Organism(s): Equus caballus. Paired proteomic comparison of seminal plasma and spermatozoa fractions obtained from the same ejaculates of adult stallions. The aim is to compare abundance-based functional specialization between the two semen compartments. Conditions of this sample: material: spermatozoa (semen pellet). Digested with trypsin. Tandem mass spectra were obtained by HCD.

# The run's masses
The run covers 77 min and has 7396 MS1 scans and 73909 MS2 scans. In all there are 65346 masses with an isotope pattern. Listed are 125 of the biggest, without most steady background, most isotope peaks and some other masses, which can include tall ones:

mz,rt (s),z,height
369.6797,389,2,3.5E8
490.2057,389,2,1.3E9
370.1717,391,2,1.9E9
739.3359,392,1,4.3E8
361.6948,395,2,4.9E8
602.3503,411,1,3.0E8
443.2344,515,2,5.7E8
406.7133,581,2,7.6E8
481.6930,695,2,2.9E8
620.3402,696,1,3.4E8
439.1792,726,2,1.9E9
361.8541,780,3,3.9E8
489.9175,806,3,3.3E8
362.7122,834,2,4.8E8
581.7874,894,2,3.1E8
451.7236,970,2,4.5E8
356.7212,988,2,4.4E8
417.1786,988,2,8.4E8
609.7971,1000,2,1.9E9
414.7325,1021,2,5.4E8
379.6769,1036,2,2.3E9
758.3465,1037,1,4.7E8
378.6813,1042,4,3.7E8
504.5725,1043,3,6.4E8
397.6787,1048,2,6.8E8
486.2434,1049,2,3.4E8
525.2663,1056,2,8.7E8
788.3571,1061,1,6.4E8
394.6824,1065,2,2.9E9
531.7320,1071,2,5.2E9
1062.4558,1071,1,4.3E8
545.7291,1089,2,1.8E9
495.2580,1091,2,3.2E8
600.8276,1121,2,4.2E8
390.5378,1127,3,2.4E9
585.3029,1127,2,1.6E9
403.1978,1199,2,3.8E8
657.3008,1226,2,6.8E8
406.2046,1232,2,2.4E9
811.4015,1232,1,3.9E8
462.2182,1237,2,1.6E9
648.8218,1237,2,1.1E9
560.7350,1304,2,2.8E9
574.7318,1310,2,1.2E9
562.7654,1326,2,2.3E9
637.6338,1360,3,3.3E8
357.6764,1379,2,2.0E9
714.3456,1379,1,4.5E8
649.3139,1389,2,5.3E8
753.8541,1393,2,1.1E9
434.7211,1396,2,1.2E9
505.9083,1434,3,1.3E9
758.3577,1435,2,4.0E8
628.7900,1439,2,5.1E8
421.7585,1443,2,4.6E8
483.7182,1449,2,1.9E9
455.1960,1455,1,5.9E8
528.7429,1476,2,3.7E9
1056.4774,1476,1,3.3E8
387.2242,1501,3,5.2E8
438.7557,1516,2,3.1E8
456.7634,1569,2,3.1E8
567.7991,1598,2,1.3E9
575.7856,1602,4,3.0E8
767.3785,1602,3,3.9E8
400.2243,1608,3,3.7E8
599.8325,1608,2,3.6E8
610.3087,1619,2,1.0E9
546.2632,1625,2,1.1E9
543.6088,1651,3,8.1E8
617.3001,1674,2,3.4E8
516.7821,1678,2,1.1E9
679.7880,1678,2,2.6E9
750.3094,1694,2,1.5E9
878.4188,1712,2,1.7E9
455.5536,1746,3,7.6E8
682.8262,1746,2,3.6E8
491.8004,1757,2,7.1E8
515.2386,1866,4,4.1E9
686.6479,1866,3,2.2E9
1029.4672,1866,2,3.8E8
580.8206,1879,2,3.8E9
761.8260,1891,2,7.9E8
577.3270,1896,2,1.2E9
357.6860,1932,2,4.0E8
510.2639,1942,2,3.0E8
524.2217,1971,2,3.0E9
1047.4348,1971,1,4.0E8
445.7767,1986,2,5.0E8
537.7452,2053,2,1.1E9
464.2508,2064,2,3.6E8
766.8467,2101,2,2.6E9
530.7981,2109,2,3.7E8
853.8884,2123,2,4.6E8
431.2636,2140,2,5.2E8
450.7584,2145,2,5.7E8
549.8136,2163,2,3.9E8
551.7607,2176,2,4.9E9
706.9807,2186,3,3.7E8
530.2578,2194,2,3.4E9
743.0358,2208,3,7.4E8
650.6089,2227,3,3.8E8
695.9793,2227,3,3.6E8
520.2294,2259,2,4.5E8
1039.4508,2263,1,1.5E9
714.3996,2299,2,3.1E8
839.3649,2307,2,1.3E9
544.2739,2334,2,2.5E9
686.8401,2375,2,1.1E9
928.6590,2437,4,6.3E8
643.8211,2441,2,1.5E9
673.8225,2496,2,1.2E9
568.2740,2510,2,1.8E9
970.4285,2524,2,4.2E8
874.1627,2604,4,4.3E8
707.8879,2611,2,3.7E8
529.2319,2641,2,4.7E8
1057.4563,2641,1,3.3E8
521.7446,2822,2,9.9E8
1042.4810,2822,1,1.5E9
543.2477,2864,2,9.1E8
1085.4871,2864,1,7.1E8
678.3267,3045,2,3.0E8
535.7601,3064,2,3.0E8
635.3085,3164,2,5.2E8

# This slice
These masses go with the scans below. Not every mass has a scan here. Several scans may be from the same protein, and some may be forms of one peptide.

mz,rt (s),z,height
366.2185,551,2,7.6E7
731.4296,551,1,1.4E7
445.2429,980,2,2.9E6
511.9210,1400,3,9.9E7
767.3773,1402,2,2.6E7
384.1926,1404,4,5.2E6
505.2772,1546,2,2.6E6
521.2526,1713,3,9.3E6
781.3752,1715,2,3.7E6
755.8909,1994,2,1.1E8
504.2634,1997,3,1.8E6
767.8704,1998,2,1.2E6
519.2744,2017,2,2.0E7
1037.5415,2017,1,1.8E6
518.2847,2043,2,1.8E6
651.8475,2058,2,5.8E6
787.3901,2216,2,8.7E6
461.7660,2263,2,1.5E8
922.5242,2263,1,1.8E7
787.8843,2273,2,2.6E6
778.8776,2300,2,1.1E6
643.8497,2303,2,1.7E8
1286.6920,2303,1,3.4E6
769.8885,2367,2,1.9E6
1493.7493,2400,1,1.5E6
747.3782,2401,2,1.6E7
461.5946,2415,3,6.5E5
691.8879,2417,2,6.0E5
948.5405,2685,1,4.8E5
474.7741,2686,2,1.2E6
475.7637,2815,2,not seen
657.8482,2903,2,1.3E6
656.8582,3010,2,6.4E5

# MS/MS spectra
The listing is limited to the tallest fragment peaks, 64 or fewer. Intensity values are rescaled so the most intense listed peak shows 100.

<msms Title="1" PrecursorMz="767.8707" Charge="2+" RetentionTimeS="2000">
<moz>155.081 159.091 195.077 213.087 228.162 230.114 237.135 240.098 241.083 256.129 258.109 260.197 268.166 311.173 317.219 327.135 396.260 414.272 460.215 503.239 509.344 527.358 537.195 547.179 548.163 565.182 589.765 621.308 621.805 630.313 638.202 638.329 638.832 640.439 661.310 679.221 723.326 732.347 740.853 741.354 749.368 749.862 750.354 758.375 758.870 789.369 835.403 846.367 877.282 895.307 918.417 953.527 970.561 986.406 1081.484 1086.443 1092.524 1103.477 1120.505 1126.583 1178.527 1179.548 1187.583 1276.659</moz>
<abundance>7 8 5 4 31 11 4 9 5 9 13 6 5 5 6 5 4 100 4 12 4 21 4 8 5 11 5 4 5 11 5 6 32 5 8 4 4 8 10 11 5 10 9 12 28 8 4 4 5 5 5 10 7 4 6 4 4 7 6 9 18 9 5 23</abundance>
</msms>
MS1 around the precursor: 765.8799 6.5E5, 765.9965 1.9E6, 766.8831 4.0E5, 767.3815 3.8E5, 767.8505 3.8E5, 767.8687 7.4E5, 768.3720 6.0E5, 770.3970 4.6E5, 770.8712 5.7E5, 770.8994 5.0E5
Matches:
1. QEPGENSEILPGLK and an aluminium ion in place of three protons (+23.958 Da), position not fixed by the fragments [0.90]
Protein: Glutathione peroxidase (A0A3Q2KSE6)
Fragment matches: internal-PG = 155.081 | a2 = 230.114 | b2-H2O = 240.098 | b2-NH3 = 241.083 | b2 = 258.109 | y2 = 260.197 | internal-LPG = 268.166 | y3 = 317.219 | y4-H2O = 396.260 | y4 = 414.272 | y5 = 527.358 | b5-H2O = 547.179 | b5-NH3 = 548.163 | b5 = 565.182 | y12-H2O++ = 630.313 | internal-PGE(+23.96)NSE = 638.202 | y6 = 640.439 | b6 = 679.221 | parent-H2O++ = 758.870 | b8-H2O = 877.282 | b8 = 895.307 | y9-NH3 = 953.527 | y9 = 970.561

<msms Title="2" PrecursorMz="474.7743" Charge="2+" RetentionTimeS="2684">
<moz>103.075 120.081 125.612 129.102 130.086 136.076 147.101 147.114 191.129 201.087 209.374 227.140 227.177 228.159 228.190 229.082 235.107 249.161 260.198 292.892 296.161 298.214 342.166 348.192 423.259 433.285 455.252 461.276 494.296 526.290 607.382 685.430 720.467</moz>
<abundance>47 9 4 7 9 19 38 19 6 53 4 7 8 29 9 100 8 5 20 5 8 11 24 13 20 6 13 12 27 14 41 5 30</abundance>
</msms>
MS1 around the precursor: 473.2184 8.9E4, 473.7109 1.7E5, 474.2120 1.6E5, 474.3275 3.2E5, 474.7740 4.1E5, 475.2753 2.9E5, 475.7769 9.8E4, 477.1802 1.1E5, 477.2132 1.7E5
Matches:
1. (+26.02)-SDILAYLK [0.85]
Protein: Glutathione peroxidase (A0A3Q2KSE6)
Fragment matches: y1-H2O = 129.102 | y1-NH3 = 130.086 | immonium Y = 136.076 | y1 = 147.114 | a2 = 201.087 | internal-IL = 227.177 | b2 = 229.082 | internal-AY = 235.107 | y2 = 260.198 | internal-ILA = 298.214 | b3 = 342.166 | internal-LAY = 348.192 | y3 = 423.259 | b4 = 455.252 | internal-ILAY = 461.276 | y4 = 494.296 | b5 = 526.290 | y5 = 607.382 | y6 = 720.467

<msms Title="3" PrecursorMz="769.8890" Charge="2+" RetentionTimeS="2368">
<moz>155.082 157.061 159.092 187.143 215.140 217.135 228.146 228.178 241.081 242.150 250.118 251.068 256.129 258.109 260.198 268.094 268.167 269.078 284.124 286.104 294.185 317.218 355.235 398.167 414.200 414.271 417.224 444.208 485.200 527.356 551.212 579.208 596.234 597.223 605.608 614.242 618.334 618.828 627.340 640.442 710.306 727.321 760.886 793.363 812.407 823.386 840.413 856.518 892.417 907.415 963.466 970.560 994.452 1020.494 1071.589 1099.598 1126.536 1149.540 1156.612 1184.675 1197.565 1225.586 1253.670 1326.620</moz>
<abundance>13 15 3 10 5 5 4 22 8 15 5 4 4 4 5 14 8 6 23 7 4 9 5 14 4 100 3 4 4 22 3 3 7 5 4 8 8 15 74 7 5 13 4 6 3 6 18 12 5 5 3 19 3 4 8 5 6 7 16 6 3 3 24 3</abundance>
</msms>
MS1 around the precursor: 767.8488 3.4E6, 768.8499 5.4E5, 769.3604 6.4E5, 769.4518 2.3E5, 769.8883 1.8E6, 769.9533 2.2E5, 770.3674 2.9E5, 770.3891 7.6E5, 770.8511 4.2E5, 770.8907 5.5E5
Compared with scan 1, this peptide measures about 4.04 Da heavier. The peaks in common include that scan's y2, y3, y4, y5, y6 and y9.
Matches:
1. (+27.99)-QEPGENSEILPGLK [0.85]
Protein: Glutathione peroxidase (A0A3Q2KSE6)
Fragment matches: internal-PG = 155.082 | b1 = 157.061 | a2 = 258.109 | y2 = 260.198 | b2-H2O = 268.094 | internal-LPG = 268.167 | b2-NH3 = 269.078 | internal-EPG = 284.124 | b2 = 286.104 | y3 = 317.218 | internal-PGEN = 398.167 | y4 = 414.271 | internal-NSEI = 444.208 | internal-PGENS = 485.200 | y5 = 527.356 | b5-H2O = 551.212 | internal-PGENSE = 614.242 | y12-H2O++ = 618.334 | y12-NH3++ = 618.828 | y12++ = 627.340 | y6 = 640.442 | parent-H2O++ = 760.886 | y8 = 856.518 | y9 = 970.560 | y10 = 1099.598 | y11 = 1156.612 | y12 = 1253.670

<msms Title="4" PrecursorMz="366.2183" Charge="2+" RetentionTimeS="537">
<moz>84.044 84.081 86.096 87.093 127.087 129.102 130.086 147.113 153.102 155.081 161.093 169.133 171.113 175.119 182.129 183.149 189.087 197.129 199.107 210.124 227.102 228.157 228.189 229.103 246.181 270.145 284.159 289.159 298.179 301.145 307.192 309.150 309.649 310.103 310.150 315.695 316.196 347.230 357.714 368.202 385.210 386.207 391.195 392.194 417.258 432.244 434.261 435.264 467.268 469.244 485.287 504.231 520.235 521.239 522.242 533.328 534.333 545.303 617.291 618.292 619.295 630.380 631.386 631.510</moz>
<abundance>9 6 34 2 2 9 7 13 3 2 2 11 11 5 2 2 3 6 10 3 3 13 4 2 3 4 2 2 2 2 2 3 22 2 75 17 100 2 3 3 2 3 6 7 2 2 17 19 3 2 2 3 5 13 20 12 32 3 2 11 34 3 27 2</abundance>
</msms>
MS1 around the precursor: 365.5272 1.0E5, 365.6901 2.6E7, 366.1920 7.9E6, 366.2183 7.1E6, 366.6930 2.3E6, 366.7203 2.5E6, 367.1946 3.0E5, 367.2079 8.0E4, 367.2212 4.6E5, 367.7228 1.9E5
Matches:
1. TPVSTVK [0.99]
Protein: Glutathione peroxidase (A0A3Q2KSE6)
Fragment matches: immonium K-NH3 = 84.081 | y1-H2O = 129.102 | y1-NH3 = 130.086 | y1 = 147.113 | a2 = 171.113 | b2 = 199.107 | y2 = 246.181 | b3 = 298.179 | y6++ = 315.695 | y3 = 347.230 | b4 = 385.210 | y4 = 434.261 | y5 = 533.328 | y6 = 630.380

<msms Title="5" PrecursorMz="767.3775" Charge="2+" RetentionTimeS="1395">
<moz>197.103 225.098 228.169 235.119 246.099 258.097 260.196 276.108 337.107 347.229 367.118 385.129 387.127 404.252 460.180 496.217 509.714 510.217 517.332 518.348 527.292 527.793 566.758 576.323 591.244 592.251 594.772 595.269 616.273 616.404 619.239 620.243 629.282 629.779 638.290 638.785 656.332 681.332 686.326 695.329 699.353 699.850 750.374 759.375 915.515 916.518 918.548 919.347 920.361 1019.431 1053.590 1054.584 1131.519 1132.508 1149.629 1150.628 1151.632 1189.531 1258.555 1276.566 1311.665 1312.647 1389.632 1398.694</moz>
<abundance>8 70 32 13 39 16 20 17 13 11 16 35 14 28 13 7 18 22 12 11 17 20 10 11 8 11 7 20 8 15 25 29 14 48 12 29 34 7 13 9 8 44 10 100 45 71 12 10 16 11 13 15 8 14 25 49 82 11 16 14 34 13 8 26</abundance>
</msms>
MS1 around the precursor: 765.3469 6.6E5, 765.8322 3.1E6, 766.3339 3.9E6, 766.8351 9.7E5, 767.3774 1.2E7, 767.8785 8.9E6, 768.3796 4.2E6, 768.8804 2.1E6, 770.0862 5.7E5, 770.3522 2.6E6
Matches:
1. HSC(+57.02)PHPSDVLGSLK [0.99]
Protein: Glutathione peroxidase (A0A3Q2KSE6)
Fragment matches: a2 = 197.103 | b2 = 225.098 | y2 = 260.196 | y3 = 347.229 | b3-H2O = 367.118 | b3 = 385.129 | y4 = 404.252 | y5 = 517.332 | a5 = 591.244 | y6 = 616.404 | b5 = 619.239 | y9 = 915.515 | y11 = 1149.629

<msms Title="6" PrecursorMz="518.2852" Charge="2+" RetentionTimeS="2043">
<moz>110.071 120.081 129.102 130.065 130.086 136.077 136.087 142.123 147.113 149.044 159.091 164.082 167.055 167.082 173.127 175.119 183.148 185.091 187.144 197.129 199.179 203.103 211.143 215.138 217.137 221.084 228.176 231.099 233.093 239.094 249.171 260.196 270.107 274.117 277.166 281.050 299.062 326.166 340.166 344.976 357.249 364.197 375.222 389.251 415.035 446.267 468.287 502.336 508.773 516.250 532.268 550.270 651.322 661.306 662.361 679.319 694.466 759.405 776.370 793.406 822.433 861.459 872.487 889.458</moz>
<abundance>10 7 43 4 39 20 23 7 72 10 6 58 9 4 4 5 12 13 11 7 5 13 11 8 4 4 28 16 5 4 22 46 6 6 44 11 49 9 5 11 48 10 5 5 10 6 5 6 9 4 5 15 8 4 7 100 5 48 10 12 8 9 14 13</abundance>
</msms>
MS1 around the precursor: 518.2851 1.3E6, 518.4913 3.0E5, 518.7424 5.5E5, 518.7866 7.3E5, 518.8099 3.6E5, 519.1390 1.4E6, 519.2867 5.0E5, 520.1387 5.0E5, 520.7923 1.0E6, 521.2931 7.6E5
Matches:
1. (+26.02)-HISWEPIK [0.80]
Protein: Glutathione peroxidase (A0A3Q2KSE6), if the peptide is right
Fragment matches: immonium H = 110.071 | y1-H2O = 129.102 | y1-NH3 = 130.086 | a1 = 136.087 | y1 = 147.113 | immonium W = 159.091 | b1 = 164.082 | internal-PI-CO = 183.148 | internal-PI = 211.143 | a2 = 249.171 | y2 = 260.196 | internal-SW = 274.117 | b2 = 277.166 | b5++ = 340.166 | y3 = 357.249 | b3 = 364.197 | y4-H2O = 468.287 | b4-H2O = 532.268 | b4 = 550.270 | a5 = 651.322 | b5-H2O = 661.306 | b5 = 679.319 | y6 = 759.405 | b6 = 776.370 | a7 = 861.459 | y7 = 872.487 | b7 = 889.458

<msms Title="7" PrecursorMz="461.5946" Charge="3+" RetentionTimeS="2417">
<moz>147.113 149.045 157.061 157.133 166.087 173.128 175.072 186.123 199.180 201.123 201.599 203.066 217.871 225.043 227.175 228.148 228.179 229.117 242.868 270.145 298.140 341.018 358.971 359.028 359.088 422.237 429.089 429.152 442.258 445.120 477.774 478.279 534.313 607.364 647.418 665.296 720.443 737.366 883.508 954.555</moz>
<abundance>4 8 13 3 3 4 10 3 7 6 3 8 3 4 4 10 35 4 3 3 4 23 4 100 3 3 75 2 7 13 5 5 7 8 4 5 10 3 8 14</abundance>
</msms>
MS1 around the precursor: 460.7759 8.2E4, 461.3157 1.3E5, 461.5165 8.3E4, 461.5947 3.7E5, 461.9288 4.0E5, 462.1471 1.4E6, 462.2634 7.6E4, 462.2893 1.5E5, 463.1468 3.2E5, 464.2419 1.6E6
Matches:
1. SDILAYLK(+57.02)QFK [0.90]
Protein: Glutathione peroxidase (A0A3Q2KSE6)
Fragment matches: y1 = 147.113 | a2 = 175.072 | b2 = 203.066 | b3-H2O = 298.140 | y3 = 422.237 | y6++ = 442.258 | y7++ = 477.774 | y7++ 13C = 478.279 | y8++ = 534.313 | y4 = 607.364 | y5 = 720.443 | y6 = 883.508 | y7 = 954.555

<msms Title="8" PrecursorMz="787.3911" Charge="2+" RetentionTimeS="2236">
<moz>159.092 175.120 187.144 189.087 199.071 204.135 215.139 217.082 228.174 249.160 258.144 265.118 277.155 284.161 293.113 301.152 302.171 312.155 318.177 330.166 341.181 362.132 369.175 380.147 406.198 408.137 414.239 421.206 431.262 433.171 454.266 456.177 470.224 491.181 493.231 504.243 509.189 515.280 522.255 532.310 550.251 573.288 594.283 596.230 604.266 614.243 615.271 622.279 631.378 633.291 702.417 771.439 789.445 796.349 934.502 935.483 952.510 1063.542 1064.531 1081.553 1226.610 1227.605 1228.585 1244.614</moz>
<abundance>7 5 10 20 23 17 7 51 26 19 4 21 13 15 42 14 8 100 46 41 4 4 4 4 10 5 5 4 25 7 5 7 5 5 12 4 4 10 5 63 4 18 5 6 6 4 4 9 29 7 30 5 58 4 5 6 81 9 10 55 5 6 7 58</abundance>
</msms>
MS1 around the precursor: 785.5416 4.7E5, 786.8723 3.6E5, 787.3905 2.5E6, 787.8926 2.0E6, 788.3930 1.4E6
Matches:
1. DTIYEYSAVTLNGK [0.99]
Protein: Glutathione peroxidase (A0A3Q2KSE6)
Fragment matches: internal-TI-CO = 187.144 | a2 = 189.087 | b2-H2O = 199.071 | y2 = 204.135 | internal-TI = 215.139 | b2 = 217.082 | internal-IY-CO = 249.160 | internal-SAV = 258.144 | internal-YE-CO = 265.118 | internal-IY = 277.155 | internal-YE = 293.113 | y3-NH3 = 301.152 | a3 = 302.171 | b3-H2O = 312.155 | y3 = 318.177 | b3 = 330.166 | internal-EYS-H2O = 362.132 | internal-EYS = 380.147 | internal-IYE = 406.198 | y4-NH3 = 414.239 | internal-YSAV = 421.206 | y4 = 431.262 | internal-YEY = 456.177 | b4 = 493.231 | y5-NH3 = 515.280 | y5 = 532.310 | b5-H2O = 604.266 | b5 = 622.279 | y6 = 631.378 | y7 = 702.417 | y8-H2O = 771.439 | y8 = 789.445 | y9-H2O = 934.502 | y9-NH3 = 935.483 | y9 = 952.510 | y10-H2O = 1063.542 | y10-NH3 = 1064.531 | y10 = 1081.553 | y11-H2O = 1226.610 | y11-H2O 13C = 1227.605 | y11 = 1244.614

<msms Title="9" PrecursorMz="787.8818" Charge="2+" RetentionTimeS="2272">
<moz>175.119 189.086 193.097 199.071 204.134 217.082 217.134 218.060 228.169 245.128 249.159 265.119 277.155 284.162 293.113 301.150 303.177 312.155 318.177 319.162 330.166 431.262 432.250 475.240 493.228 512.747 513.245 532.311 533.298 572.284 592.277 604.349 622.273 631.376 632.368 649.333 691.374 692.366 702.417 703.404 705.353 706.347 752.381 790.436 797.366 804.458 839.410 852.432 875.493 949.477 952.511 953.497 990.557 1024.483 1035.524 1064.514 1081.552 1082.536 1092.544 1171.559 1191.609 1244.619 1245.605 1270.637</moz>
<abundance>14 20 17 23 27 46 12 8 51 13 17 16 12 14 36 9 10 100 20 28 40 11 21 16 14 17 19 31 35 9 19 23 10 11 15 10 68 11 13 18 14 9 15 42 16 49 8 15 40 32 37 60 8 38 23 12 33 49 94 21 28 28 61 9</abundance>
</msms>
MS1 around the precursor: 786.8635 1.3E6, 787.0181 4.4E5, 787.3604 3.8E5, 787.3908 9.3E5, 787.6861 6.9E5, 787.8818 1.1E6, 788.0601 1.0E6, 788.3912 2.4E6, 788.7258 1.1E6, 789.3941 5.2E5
Against scan 8, this peptide measures about 0.98 Da heavier. The peaks in common include that scan's b2, b3, b4, b5 and y2. Moved by the same mass: scan 8's y3 to 319.162, y4 to 432.250, y5 to 533.298, y6 to 632.368, y7 to 703.404.
Matches:
1. DTIYEYSAVTLN(+0.98)GK [0.70]
Protein: Glutathione peroxidase (A0A3Q2KSE6), if the peptide is right
Fragment matches: a2 = 189.086 | b2-H2O = 199.071 | y2 = 204.134 | b2 = 217.082 | y3-H2O = 301.150 | b3-H2O = 312.155 | y3 = 319.162 | b3 = 330.166 | y4 = 432.250 | b4 = 493.228 | y5 = 533.298 | b5 = 622.273 | y6 = 632.368 | y7 = 703.404 | y8 = 790.436 | y9 = 953.497 | b9-H2O = 1024.483 | y10-H2O = 1064.514 | y10 = 1082.536 | y11 = 1245.605

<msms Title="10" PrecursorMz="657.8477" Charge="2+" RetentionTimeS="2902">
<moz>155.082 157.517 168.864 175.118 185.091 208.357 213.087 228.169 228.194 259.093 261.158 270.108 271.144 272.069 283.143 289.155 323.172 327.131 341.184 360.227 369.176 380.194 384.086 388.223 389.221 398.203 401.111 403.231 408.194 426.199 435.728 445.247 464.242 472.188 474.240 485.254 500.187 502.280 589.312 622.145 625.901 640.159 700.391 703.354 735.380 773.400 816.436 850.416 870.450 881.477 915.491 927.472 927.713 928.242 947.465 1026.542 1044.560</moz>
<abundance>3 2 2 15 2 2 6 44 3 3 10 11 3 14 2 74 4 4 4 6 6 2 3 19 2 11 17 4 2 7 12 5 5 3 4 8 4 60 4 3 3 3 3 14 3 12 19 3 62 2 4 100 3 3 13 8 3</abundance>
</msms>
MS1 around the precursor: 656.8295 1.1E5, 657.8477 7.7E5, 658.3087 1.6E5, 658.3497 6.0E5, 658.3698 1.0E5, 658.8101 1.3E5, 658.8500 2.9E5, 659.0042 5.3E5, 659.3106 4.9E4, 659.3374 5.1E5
Matches:
1. (+27.99)-FLVGPDGVPVMR [0.80]
Protein: Glutathione peroxidase (A0A3Q2KSE6), if the peptide is right
Fragment matches: internal-GP = 155.082 | y1 = 175.118 | internal-PD-CO = 185.091 | internal-PD = 213.087 | a2 = 261.158 | internal-GPD = 270.108 | b2-H2O = 271.144 | b2 = 289.155 | internal-GPDG = 327.131 | a3 = 360.227 | internal-VGPD = 369.176 | b3 = 388.223 | y8++ = 435.728 | b4 = 445.247 | y9++ = 464.242 | y4-NH3 = 485.254 | y4 = 502.280 | y7 = 773.400 | y8 = 870.450 | y9 = 927.472 | y10 = 1026.542

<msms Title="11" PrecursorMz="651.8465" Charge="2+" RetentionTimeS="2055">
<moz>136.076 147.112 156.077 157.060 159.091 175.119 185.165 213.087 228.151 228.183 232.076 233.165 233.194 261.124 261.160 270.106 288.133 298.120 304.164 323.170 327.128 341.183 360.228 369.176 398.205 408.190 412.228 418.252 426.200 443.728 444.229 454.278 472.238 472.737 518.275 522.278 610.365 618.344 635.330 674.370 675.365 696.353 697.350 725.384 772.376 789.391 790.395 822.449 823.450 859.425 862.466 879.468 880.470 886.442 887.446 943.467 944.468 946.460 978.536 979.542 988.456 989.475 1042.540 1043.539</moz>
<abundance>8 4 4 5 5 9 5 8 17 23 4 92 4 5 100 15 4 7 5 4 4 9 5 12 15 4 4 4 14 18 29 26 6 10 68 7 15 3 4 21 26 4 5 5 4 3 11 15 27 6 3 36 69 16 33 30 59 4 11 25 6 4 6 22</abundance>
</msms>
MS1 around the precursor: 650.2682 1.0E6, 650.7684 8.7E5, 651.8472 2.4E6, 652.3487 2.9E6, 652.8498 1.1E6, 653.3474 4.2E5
Matches:
1. FLVGPDGVPVM(+15.99)R [0.99]
Protein: Glutathione peroxidase (A0A3Q2KSE6)
Fragment matches: y1 = 175.119 | a2 = 233.165 | b2 = 261.160 | internal-GPD = 270.106 | internal-GPDG = 327.128 | b3 = 360.228 | internal-VGPD = 369.176 | y8++ = 443.728 | y4-CH4SO = 454.278 | y9++ = 472.238 | y4 = 518.275 | y6-CH4SO = 610.365 | y6 = 674.370 | y7 = 789.391 | y8-CH4SO = 822.449 | y9-CH4SO = 879.468 | y8 = 886.442 | y9 = 943.467 | y10-CH4SO = 978.536 | y10 = 1042.540

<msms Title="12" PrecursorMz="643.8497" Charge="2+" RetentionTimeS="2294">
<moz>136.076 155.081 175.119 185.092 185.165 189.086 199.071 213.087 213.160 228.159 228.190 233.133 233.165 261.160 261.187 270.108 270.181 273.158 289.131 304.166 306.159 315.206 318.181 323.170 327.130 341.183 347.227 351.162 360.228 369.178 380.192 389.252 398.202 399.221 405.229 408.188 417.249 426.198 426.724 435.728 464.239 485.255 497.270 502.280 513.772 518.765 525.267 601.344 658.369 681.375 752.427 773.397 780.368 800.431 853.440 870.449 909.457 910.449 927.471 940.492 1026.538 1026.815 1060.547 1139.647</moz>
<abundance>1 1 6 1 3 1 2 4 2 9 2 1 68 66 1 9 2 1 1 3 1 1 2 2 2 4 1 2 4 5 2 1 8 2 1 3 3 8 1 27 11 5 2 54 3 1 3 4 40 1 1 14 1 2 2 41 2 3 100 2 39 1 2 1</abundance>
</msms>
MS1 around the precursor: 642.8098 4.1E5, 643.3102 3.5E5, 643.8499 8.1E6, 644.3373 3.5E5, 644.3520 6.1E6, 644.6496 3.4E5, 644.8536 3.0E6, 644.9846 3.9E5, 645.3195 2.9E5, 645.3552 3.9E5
Compared with scan 11, the neutral mass is about 15.99 Da lighter. The peaks in common include scan 11's b2, b3 and y1. Shifted by that mass, divided by the ion's charge: scan 11's y4 to 502.280, y6 to 658.369, y7 to 773.397, y8 to 870.449, y8++ to 435.728.
Matches:
1. FLVGPDGVPVMR [0.99]
Protein: Glutathione peroxidase (A0A3Q2KSE6)
Fragment matches: internal-GP = 155.081 | y1 = 175.119 | internal-PD-CO = 185.092 | internal-LV-CO = 185.165 | internal-PD = 213.087 | internal-LV = 213.160 | a2 = 233.165 | b2 = 261.160 | internal-GPD = 270.108 | internal-LVG = 270.181 | y2-NH3 = 289.131 | y2 = 306.159 | internal-GPDG = 327.130 | b3 = 360.228 | internal-VGPD = 369.178 | a4 = 389.252 | y3 = 405.229 | b4 = 417.249 | y8-H2O++ = 426.724 | y8++ = 435.728 | y9++ = 464.239 | y4-NH3 = 485.255 | y4 = 502.280 | y10++ = 513.772 | y5 = 601.344 | y6 = 658.369 | y7 = 773.397 | y8 = 870.449 | y9-H2O = 909.457 | y9-NH3 = 910.449 | y9 = 927.471 | y10 = 1026.538

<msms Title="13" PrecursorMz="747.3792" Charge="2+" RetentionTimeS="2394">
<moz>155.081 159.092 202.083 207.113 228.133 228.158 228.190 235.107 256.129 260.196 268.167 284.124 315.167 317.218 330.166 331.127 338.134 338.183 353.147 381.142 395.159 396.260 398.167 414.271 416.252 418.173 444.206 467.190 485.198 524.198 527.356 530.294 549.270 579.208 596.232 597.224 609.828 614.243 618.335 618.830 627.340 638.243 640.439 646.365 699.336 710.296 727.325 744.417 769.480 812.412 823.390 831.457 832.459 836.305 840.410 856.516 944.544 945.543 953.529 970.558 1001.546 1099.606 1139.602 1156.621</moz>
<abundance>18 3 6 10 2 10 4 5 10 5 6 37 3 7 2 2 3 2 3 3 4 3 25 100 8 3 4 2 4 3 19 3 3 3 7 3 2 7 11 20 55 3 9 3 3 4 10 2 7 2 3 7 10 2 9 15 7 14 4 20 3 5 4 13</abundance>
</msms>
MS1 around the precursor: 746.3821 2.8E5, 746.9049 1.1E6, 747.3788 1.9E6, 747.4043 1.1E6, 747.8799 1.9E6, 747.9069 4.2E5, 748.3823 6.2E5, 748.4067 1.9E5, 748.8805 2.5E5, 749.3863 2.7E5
Against scan 1, this peptide measures about 40.98 Da lighter. Recurring here: that scan's y2, y3, y4, y5, y6 and y9. Shifted by that mass: that scan's b5 to 524.198, b6 to 638.243.
Matches:
1. (-17.03)-QEPGENSEILPGLK [0.99]
Protein: Glutathione peroxidase (A0A3Q2KSE6)
Fragment matches: internal-PG = 155.081 | internal-NS = 202.083 | y2 = 260.196 | internal-LPG = 268.167 | internal-EPG = 284.124 | y3 = 317.218 | internal-SEI = 330.166 | internal-ENS = 331.127 | b3 = 338.134 | b4 = 395.159 | y4-H2O = 396.260 | internal-PGEN = 398.167 | y4 = 414.271 | internal-NSEI = 444.206 | internal-PGENS = 485.198 | b5 = 524.198 | y5 = 527.356 | internal-PGENSE = 614.243 | y12-H2O++ = 618.335 | y12-NH3++ = 618.830 | y12++ = 627.340 | b6 = 638.243 | y6 = 640.439 | y7 = 769.480 | b8-H2O = 836.305 | y8 = 856.516 | y9-NH3 = 953.529 | y9 = 970.558 | y10 = 1099.606 | y11-NH3 = 1139.602 | y11 = 1156.621
Probable second peptide in the scan: SFSNIISTLNPTAK/2 at m/z 746.90, with b2 = 235.107 | y4 = 416.252 | y5 = 530.294 | b5 = 549.270 | y8 = 831.457 | y9 = 944.544

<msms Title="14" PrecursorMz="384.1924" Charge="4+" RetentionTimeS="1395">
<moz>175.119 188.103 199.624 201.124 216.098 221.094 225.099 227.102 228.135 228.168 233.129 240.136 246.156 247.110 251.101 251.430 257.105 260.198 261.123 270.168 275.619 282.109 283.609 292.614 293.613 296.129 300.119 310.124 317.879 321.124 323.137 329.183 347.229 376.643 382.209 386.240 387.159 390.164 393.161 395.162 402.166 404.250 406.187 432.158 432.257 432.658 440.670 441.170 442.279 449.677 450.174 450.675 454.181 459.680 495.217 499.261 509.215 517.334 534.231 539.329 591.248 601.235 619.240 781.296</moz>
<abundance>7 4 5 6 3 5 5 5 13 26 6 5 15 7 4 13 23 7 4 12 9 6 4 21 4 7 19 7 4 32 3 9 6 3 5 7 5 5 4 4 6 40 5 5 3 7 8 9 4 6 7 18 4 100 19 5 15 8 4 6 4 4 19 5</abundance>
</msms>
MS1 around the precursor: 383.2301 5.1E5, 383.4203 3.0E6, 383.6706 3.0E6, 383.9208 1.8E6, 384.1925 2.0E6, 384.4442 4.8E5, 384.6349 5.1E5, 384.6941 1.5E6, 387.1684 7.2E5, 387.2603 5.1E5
The same neutral mass as scan 5, in a different charge state and at about the same time. Shared peaks include scan 5's b2, b5, y2, y3, y4 and y5.
Matches:
1. HSC(+57.02)PHPSDVLGSLK [0.99]
Protein: Glutathione peroxidase (A0A3Q2KSE6)
Fragment matches: b2 = 225.099 | y2 = 260.198 | internal-PSD-H2O = 282.109 | internal-PSD = 300.119 | b5++ = 310.124 | y3 = 347.229 | y4-H2O = 386.240 | b7-H2O++ = 393.161 | b7++ = 402.166 | y4 = 404.250 | b8-H2O++ = 450.675 | b8++ = 459.680 | b9++ = 509.215 | y5 = 517.334 | internal-PHPSD = 534.231 | a5 = 591.248 | b5-H2O = 601.235 | b5 = 619.240

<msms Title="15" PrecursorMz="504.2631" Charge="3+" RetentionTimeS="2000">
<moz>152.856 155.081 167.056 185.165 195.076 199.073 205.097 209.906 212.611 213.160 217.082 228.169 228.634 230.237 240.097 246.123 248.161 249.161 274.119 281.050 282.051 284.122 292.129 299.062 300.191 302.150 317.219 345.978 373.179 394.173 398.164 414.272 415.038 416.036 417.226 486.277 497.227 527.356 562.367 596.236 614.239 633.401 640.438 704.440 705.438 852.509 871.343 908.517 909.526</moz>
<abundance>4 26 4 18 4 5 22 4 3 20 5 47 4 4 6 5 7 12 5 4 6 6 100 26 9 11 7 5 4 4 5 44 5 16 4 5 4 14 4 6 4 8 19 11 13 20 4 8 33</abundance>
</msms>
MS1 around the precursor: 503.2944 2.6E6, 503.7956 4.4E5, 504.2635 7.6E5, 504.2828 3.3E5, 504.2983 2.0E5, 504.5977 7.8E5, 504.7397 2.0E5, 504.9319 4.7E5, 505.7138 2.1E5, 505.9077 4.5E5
Compared with scan 13, the neutral mass is about 17.02 Da heavier. Recurring here: scan 13's y3, y4, y5 and y6.
Matches:
1. QEPGENSEILPGLK [0.90]
Protein: Glutathione peroxidase (A0A3Q2KSE6)
Fragment matches: b2-H2O = 240.097 | y3-NH3 = 300.191 | y3 = 317.219 | b4-H2O = 394.173 | y4 = 414.272 | y5 = 527.356 | y6 = 640.438 | b8 = 871.343

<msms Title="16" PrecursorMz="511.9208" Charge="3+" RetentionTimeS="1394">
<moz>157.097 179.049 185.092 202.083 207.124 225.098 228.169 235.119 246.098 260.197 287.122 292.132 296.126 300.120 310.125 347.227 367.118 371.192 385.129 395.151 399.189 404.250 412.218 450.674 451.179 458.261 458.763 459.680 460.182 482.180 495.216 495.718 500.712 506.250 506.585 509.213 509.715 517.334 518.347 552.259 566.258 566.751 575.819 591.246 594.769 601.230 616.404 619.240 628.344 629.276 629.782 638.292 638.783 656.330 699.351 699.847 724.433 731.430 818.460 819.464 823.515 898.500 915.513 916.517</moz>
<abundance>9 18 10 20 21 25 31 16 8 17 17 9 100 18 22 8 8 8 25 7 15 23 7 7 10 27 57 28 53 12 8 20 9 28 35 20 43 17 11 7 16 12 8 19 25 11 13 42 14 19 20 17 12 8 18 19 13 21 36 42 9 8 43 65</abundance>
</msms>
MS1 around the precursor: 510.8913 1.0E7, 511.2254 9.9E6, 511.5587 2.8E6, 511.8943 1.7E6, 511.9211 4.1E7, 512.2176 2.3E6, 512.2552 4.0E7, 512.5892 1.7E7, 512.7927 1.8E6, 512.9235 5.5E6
Same neutral mass as scan 14, in a different charge state and at about the same time. Recurring here: that scan's b5, b5++, b8++, b9++, y2, y3, y4 and y5.
Matches:
1. HSC(+57.02)PHPSDVLGSLK [0.99]
Protein: Glutathione peroxidase (A0A3Q2KSE6)
Fragment matches: b2 = 225.098 | y2 = 260.197 | internal-PSD = 300.120 | b5++ = 310.125 | y3 = 347.227 | b3-H2O = 367.118 | b3 = 385.129 | internal-C(+57.02)PH = 395.151 | internal-PSDV = 399.189 | y4 = 404.250 | b8-H2O++ = 450.674 | y9++ = 458.261 | b8++ = 459.680 | b4 = 482.180 | parent-NH3+++ = 506.250 | parent-NH3+++ 13C = 506.585 | b9++ = 509.213 | y5 = 517.334 | a5 = 591.246 | b5-H2O = 601.230 | y6 = 616.404 | b5 = 619.240 | y7 = 731.430 | y8 = 818.460 | y9 = 915.513

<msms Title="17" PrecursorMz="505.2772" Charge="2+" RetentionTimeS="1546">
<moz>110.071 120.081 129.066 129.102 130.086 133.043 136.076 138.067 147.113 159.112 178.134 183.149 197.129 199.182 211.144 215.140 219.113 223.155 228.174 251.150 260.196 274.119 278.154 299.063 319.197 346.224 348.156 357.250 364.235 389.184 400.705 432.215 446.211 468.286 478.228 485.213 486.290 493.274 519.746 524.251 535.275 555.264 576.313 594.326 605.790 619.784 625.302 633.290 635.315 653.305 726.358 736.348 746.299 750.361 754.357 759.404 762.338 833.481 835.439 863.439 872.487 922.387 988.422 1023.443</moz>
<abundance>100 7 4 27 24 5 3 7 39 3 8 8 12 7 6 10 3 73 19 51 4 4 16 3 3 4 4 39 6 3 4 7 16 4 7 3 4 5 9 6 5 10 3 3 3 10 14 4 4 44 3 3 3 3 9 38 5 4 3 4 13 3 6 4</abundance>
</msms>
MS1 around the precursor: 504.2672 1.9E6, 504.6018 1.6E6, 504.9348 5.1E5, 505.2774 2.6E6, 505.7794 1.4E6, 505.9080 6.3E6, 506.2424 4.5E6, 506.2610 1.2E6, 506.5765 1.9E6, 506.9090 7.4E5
Matches:
1. HISWEPIK [0.99]
Protein: Glutathione peroxidase (A0A3Q2KSE6)
Fragment matches: immonium H = 110.071 | y1-H2O = 129.102 | y1-NH3 = 130.086 | y1 = 147.113 | internal-PI-CO = 183.149 | internal-PI = 211.144 | a2 = 223.155 | b2 = 251.150 | y2 = 260.196 | internal-SW = 274.119 | y3 = 357.250 | y4-H2O = 468.286 | y4 = 486.290 | b5 = 653.305 | b6 = 750.361 | y6 = 759.404 | b7 = 863.439 | y7 = 872.487

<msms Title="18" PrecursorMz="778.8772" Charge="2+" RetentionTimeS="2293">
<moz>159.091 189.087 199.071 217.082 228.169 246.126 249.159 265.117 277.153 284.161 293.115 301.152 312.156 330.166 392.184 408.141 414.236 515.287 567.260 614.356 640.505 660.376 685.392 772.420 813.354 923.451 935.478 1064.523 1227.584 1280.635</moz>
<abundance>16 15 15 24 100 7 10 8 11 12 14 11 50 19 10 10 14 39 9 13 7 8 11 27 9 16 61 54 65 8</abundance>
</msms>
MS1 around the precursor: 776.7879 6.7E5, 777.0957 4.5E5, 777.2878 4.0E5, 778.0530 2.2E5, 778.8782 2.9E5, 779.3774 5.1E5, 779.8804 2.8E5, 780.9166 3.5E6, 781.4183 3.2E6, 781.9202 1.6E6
Relative to scan 8, the neutral mass is about 17.03 Da lighter. Recurring here: that scan's b2 and b3. Moved by the same mass: scan 8's y3 to 301.152, y4 to 414.236, y5 to 515.287, y6 to 614.356, y7 to 685.392.
Matches:
1. DTIYEYSAVTLN(-17.03)GK [0.70]
Protein: Glutathione peroxidase (A0A3Q2KSE6), if the peptide is right
Fragment matches: a2 = 189.087 | b2-H2O = 199.071 | b2 = 217.082 | internal-IY-CO = 249.159 | internal-YE-CO = 265.117 | internal-IY = 277.153 | internal-YE = 293.115 | y3 = 301.152 | b3-H2O = 312.156 | b3 = 330.166 | y4 = 414.236 | y5 = 515.287 | y6 = 614.356 | y7 = 685.392 | y8 = 772.420 | y9 = 935.478 | y10 = 1064.523 | y11 = 1227.584

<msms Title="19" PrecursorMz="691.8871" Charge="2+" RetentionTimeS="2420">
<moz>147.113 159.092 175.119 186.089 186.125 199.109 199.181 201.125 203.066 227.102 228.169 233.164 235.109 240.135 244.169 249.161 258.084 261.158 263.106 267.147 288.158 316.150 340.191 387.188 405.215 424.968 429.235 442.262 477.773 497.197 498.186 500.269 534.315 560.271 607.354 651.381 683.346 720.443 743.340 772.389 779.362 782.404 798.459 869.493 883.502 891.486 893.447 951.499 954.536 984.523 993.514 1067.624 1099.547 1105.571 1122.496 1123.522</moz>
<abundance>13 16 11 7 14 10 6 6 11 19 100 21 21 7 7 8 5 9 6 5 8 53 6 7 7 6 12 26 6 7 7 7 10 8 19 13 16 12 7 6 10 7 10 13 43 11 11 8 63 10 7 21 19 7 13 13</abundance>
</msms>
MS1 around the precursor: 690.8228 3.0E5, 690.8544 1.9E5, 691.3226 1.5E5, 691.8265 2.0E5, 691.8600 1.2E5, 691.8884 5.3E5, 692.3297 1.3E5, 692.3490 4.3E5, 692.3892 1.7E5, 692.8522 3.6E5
The same neutral mass as scan 7, at another charge and at about the same time. The peaks in common include scan 7's y1, y4, y5, y6, y6++, y7, y7++ and y8++.
Matches:
1. SDILAYLK(+57.02)QFK [0.75]
Protein: Glutathione peroxidase (A0A3Q2KSE6), if the peptide is right
Fragment matches: y1 = 147.113 | b2 = 203.066 | a3 = 288.158 | b3 = 316.150 | y3-NH3 = 405.215 | b4 = 429.235 | y6++ = 442.262 | y7++ = 477.773 | b5 = 500.269 | y8++ = 534.315 | y4 = 607.354 | y5 = 720.443 | y6 = 883.502 | y7 = 954.536 | y8 = 1067.624

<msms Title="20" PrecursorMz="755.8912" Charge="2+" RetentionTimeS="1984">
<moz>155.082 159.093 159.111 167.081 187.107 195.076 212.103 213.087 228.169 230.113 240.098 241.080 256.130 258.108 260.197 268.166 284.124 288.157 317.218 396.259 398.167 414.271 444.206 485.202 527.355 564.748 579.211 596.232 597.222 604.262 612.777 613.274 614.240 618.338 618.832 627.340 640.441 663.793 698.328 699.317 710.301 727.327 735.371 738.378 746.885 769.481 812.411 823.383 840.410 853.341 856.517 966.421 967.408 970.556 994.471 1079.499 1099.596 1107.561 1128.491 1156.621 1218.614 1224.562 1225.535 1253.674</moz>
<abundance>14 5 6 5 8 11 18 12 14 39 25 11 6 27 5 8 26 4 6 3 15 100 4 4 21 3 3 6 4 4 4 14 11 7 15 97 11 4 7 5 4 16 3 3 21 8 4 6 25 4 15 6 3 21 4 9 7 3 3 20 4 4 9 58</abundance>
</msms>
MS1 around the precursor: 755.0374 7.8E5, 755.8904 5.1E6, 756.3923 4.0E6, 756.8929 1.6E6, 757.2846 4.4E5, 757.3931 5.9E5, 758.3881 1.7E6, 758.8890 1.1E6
Same neutral mass as scan 15, in a different charge state and at about the same time. Recurring here: scan 15's y3, y4, y5 and y6.
Matches:
1. QEPGENSEILPGLK [0.99]
Protein: Glutathione peroxidase (A0A3Q2KSE6)
Fragment matches: internal-PG = 155.082 | a2 = 230.113 | b2-H2O = 240.098 | b2-NH3 = 241.080 | b2 = 258.108 | y2 = 260.197 | internal-LPG = 268.166 | internal-EPG = 284.124 | y3 = 317.218 | y4-H2O = 396.259 | internal-PGEN = 398.167 | y4 = 414.271 | internal-NSEI = 444.206 | internal-PGENS = 485.202 | y5 = 527.355 | internal-PGENSE = 614.240 | y12-H2O++ = 618.338 | y12-NH3++ = 618.832 | y12++ = 627.340 | y6 = 640.441 | parent-H2O++ = 746.885 | y7 = 769.481 | y8 = 856.517 | b9-H2O = 966.421 | b9-NH3 = 967.408 | y9 = 970.556 | b10-H2O = 1079.499 | y10 = 1099.596 | y11 = 1156.621 | y12 = 1253.674

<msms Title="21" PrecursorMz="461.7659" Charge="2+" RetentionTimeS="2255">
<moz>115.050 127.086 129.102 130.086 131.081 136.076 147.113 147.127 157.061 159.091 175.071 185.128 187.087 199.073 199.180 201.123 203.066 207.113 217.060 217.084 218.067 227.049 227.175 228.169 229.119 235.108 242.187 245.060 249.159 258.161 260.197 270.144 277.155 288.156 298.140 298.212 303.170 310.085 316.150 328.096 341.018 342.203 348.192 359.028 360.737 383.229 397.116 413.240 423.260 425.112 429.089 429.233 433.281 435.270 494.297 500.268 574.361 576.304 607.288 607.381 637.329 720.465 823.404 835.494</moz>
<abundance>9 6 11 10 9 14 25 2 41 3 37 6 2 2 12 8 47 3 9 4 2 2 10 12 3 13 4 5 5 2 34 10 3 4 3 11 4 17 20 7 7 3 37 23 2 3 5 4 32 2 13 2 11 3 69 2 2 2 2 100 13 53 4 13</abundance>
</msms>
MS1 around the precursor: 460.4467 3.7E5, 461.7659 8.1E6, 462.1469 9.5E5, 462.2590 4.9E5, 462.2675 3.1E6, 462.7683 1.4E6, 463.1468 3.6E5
Against scan 2, the neutral mass is about 26.02 Da lighter. Shared peaks include scan 2's y1, y2, y3, y4, y5 and y6. Shifted by that mass: scan 2's b2 to 203.066, b3 to 316.150, b4 to 429.233, b5 to 500.268.
Matches:
1. SDILAYLK [0.99]
Protein: Glutathione peroxidase (A0A3Q2KSE6)
Fragment matches: y1-H2O = 129.102 | y1-NH3 = 130.086 | immonium Y = 136.076 | y1 = 147.113 | a2 = 175.071 | internal-LA = 185.128 | internal-IL-CO = 199.180 | internal-DI-CO = 201.123 | b2 = 203.066 | internal-AY-CO = 207.113 | internal-IL = 227.175 | internal-DI = 229.119 | internal-AY = 235.108 | y2-H2O = 242.187 | internal-YL-CO = 249.159 | y2 = 260.197 | internal-YL = 277.155 | a3 = 288.156 | b3-H2O = 298.140 | internal-ILA = 298.212 | b3 = 316.150 | internal-DIL = 342.203 | internal-LAY = 348.192 | y6++ = 360.737 | internal-DILA = 413.240 | y3 = 423.260 | b4 = 429.233 | y4 = 494.297 | b5 = 500.268 | y5 = 607.381 | y6 = 720.465 | y7 = 835.494

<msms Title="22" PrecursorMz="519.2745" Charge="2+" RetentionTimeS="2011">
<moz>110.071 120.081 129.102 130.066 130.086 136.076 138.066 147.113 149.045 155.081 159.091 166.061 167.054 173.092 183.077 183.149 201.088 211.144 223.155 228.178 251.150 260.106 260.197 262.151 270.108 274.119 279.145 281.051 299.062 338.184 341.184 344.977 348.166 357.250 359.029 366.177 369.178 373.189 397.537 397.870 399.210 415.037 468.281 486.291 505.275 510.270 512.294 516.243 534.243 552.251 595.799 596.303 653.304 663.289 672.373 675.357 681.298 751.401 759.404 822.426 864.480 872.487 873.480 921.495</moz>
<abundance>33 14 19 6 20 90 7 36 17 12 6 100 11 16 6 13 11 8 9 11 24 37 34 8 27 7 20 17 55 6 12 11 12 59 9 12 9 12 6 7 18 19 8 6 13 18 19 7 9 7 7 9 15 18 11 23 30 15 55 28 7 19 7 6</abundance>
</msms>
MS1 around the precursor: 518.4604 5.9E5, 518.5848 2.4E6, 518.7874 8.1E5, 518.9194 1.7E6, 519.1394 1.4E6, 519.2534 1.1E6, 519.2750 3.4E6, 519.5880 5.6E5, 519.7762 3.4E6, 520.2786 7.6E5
Relative to scan 17, this peptide measures about 27.99 Da heavier. Shared peaks include that scan's y1, y2, y3, y4, y6 and y7. Shifted by that mass: scan 17's b2 to 279.145, b5 to 681.298.
Matches:
1. (+27.99)-HISWEPIK [0.90]
Protein: Glutathione peroxidase (A0A3Q2KSE6)
Fragment matches: immonium H = 110.071 | y1-H2O = 129.102 | y1-NH3 = 130.086 | a1 = 138.066 | y1 = 147.113 | immonium W = 159.091 | b1 = 166.061 | internal-PI-CO = 183.149 | internal-PI = 211.144 | a2 = 251.150 | y2 = 260.197 | internal-SW = 274.119 | b2 = 279.145 | a3 = 338.184 | b3-H2O = 348.166 | y3 = 357.250 | b3 = 366.177 | y4-H2O = 468.281 | y4 = 486.291 | parent-H2O++ = 510.270 | internal-ISWE = 516.243 | b4-H2O = 534.243 | b4 = 552.251 | a5 = 653.304 | b5-H2O = 663.289 | y5 = 672.373 | b5 = 681.298 | y6 = 759.404 | y7 = 872.487

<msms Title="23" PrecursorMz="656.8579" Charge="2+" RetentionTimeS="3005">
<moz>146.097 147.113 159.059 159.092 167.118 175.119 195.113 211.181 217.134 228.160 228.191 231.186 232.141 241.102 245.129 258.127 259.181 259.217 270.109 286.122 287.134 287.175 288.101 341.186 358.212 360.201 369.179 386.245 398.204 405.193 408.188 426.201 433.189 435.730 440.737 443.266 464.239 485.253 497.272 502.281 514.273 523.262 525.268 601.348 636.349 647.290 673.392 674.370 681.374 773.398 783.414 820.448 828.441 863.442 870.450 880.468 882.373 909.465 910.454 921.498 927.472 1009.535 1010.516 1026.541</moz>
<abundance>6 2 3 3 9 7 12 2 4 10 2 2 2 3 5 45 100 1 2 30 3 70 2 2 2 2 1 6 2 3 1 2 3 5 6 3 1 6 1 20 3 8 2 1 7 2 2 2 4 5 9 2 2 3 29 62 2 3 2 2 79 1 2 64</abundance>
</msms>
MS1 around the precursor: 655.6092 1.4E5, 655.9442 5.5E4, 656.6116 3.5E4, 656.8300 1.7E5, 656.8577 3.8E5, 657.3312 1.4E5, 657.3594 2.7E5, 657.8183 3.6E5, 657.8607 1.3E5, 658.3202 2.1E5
Against scan 12, the neutral mass is about 26.02 Da heavier. Shared peaks include that scan's y4, y5, y7, y8, y8++, y9, y9++ and y10. Moved by the same mass: that scan's b2 to 287.175, b3 to 386.245, b4 to 443.266.
Matches:
1. (+26.02)-FLVGPDGVPVMR [0.75]
Protein: Glutathione peroxidase (A0A3Q2KSE6), if the peptide is right
Fragment matches: a1 = 146.097 | y1 = 175.119 | a2 = 259.181 | internal-GPD = 270.109 | b2 = 287.175 | internal-VGPD = 369.179 | b3 = 386.245 | y8++ = 435.730 | b4 = 443.266 | y9++ = 464.239 | y4-NH3 = 485.253 | y4 = 502.281 | y5 = 601.348 | y7 = 773.398 | y8 = 870.450 | y9-H2O = 909.465 | y9-NH3 = 910.454 | y9 = 927.472 | y10 = 1026.541

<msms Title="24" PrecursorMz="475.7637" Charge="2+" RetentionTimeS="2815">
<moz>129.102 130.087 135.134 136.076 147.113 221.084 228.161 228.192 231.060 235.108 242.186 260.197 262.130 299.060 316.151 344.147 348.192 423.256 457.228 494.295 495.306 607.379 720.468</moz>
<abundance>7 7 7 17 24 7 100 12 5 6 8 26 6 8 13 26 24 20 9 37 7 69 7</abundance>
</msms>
Compared with scan 21, this peptide measures about 28.00 Da heavier. Shared peaks include scan 21's y1, y2, y3, y4, y5 and y6. Shifted by that mass: that scan's b2 to 231.060, b3 to 344.147, b4 to 457.228.
Matches:
1. (+27.99)-SDILAYLK [0.85]
Protein: Glutathione peroxidase (A0A3Q2KSE6)
Fragment matches: y1-H2O = 129.102 | y1-NH3 = 130.087 | immonium Y = 136.076 | y1 = 147.113 | b2 = 231.060 | internal-AY = 235.108 | y2-H2O = 242.186 | y2 = 260.197 | a3 = 316.151 | b3 = 344.147 | internal-LAY = 348.192 | y3 = 423.256 | b4 = 457.228 | y4 = 494.295 | y5 = 607.379 | y6 = 720.468

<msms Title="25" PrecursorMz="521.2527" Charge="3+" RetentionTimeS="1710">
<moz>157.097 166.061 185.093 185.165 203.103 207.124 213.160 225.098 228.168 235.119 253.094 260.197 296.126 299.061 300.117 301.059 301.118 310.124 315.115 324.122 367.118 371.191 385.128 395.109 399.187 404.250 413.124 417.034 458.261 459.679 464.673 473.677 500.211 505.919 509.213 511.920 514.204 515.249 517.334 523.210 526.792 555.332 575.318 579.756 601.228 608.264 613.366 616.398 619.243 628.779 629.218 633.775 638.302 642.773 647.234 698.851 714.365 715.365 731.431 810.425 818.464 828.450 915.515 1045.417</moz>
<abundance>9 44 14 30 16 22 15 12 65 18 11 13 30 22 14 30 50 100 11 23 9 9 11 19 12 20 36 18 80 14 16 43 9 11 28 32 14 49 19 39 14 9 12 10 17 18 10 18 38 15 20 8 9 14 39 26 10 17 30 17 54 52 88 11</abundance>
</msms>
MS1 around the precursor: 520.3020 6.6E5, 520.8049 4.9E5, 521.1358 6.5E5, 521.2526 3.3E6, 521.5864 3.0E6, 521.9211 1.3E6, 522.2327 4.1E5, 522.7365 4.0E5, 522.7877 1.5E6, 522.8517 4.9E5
Against scan 16, the neutral mass is about 28.00 Da heavier. The peaks in common include scan 16's y2, y4, y5, y6, y7, y8, y9 and y9++. Moved by the same mass, divided by the ion's charge: that scan's b2 to 253.094, b3 to 413.124, b5 to 647.234, b5++ to 324.122, b8++ to 473.677.
Matches:
1. (+27.99)-HSC(+57.02)PHPSDVLGSLK [0.90]
Protein: Glutathione peroxidase (A0A3Q2KSE6)
Fragment matches: internal-PS-CO = 157.097 | b1 = 166.061 | internal-PS = 185.093 | internal-VL-CO = 185.165 | internal-PH-CO = 207.124 | internal-VL = 213.160 | a2 = 225.098 | internal-PH = 235.119 | b2 = 253.094 | y2 = 260.197 | internal-PSD = 300.117 | b5-H2O++ = 315.115 | b5++ = 324.122 | a3 = 385.128 | b3-H2O = 395.109 | internal-PSDV = 399.187 | y4 = 404.250 | b3 = 413.124 | y9++ = 458.261 | b8-H2O++ = 464.673 | b8++ = 473.677 | b9-H2O++ = 514.204 | parent-H2O+++ = 515.249 | y5 = 517.334 | b9++ = 523.210 | y10++ = 526.792 | y11++ = 575.318 | b10++ = 579.756 | b11++ = 608.264 | y6 = 616.398 | a5 = 619.243 | b12-H2O++ = 642.773 | b5 = 647.234 | y13++ = 698.851 | y7 = 731.431 | y8 = 818.464 | y9 = 915.515 | b9 = 1045.417

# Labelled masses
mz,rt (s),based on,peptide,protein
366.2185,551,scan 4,TPVSTVK,Glutathione peroxidase (A0A3Q2KSE6)
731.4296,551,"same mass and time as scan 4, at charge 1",TPVSTVK,Glutathione peroxidase (A0A3Q2KSE6)
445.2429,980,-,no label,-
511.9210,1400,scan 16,HSC(+57.02)PHPSDVLGSLK,Glutathione peroxidase (A0A3Q2KSE6)
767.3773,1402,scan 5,HSC(+57.02)PHPSDVLGSLK,Glutathione peroxidase (A0A3Q2KSE6)
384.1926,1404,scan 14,HSC(+57.02)PHPSDVLGSLK,Glutathione peroxidase (A0A3Q2KSE6)
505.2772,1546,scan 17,HISWEPIK,Glutathione peroxidase (A0A3Q2KSE6)
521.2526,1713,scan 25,(+27.99)-HSC(+57.02)PHPSDVLGSLK,Glutathione peroxidase (A0A3Q2KSE6)
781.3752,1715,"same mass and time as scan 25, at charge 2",(+27.99)-HSC(+57.02)PHPSDVLGSLK,Glutathione peroxidase (A0A3Q2KSE6)
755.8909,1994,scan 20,QEPGENSEILPGLK,Glutathione peroxidase (A0A3Q2KSE6)
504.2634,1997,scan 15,QEPGENSEILPGLK,Glutathione peroxidase (A0A3Q2KSE6)
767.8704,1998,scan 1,"QEPGENSEILPGLK, carrying an aluminium ion in place of three protons (+23.958 Da) at an undetermined site",Glutathione peroxidase (A0A3Q2KSE6)
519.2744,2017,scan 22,(+27.99)-HISWEPIK,Glutathione peroxidase (A0A3Q2KSE6)
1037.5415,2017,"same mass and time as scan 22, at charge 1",(+27.99)-HISWEPIK,Glutathione peroxidase (A0A3Q2KSE6)
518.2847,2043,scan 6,(+26.02)-HISWEPIK (uncertain),"Glutathione peroxidase (A0A3Q2KSE6), if the peptide is right"
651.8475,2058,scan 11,FLVGPDGVPVM(+15.99)R,Glutathione peroxidase (A0A3Q2KSE6)
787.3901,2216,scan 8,DTIYEYSAVTLNGK,Glutathione peroxidase (A0A3Q2KSE6)
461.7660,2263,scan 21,SDILAYLK,Glutathione peroxidase (A0A3Q2KSE6)
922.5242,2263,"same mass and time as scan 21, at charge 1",SDILAYLK,Glutathione peroxidase (A0A3Q2KSE6)
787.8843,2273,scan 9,DTIYEYSAVTLN(+0.98)GK (uncertain),"Glutathione peroxidase (A0A3Q2KSE6), if the peptide is right"
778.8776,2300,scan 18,DTIYEYSAVTLN(-17.03)GK (uncertain),"Glutathione peroxidase (A0A3Q2KSE6), if the peptide is right"
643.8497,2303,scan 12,FLVGPDGVPVMR,Glutathione peroxidase (A0A3Q2KSE6)
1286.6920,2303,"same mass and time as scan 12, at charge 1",FLVGPDGVPVMR,Glutathione peroxidase (A0A3Q2KSE6)
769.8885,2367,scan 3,(+27.99)-QEPGENSEILPGLK,Glutathione peroxidase (A0A3Q2KSE6)
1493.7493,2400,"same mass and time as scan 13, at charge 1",(-17.03)-QEPGENSEILPGLK,Glutathione peroxidase (A0A3Q2KSE6)
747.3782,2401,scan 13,(-17.03)-QEPGENSEILPGLK,Glutathione peroxidase (A0A3Q2KSE6)
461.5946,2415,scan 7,SDILAYLK(+57.02)QFK,Glutathione peroxidase (A0A3Q2KSE6)
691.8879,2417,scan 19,SDILAYLK(+57.02)QFK (uncertain),"Glutathione peroxidase (A0A3Q2KSE6), if the peptide is right"
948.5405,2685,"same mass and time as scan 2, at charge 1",(+26.02)-SDILAYLK,Glutathione peroxidase (A0A3Q2KSE6)
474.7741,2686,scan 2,(+26.02)-SDILAYLK,Glutathione peroxidase (A0A3Q2KSE6)
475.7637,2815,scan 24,(+27.99)-SDILAYLK,Glutathione peroxidase (A0A3Q2KSE6)
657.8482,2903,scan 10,(+27.99)-FLVGPDGVPVMR (uncertain),"Glutathione peroxidase (A0A3Q2KSE6), if the peptide is right"
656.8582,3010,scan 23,(+26.02)-FLVGPDGVPVMR (uncertain),"Glutathione peroxidase (A0A3Q2KSE6), if the peptide is right"

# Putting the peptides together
- Scans 1, 2, 3, 4, 5, 7, 8, 11, 12, 13, 14, 15, 16, 17, 20, 21, 22, 24 and 25: 8 peptides of Glutathione peroxidase (A0A3Q2KSE6). These scans cover residues 54-67, 123-136, 170-191, 202-213 and 218-235 of its 240 residues. Scans 6, 9, 10, 18, 19 and 23 may belong here too.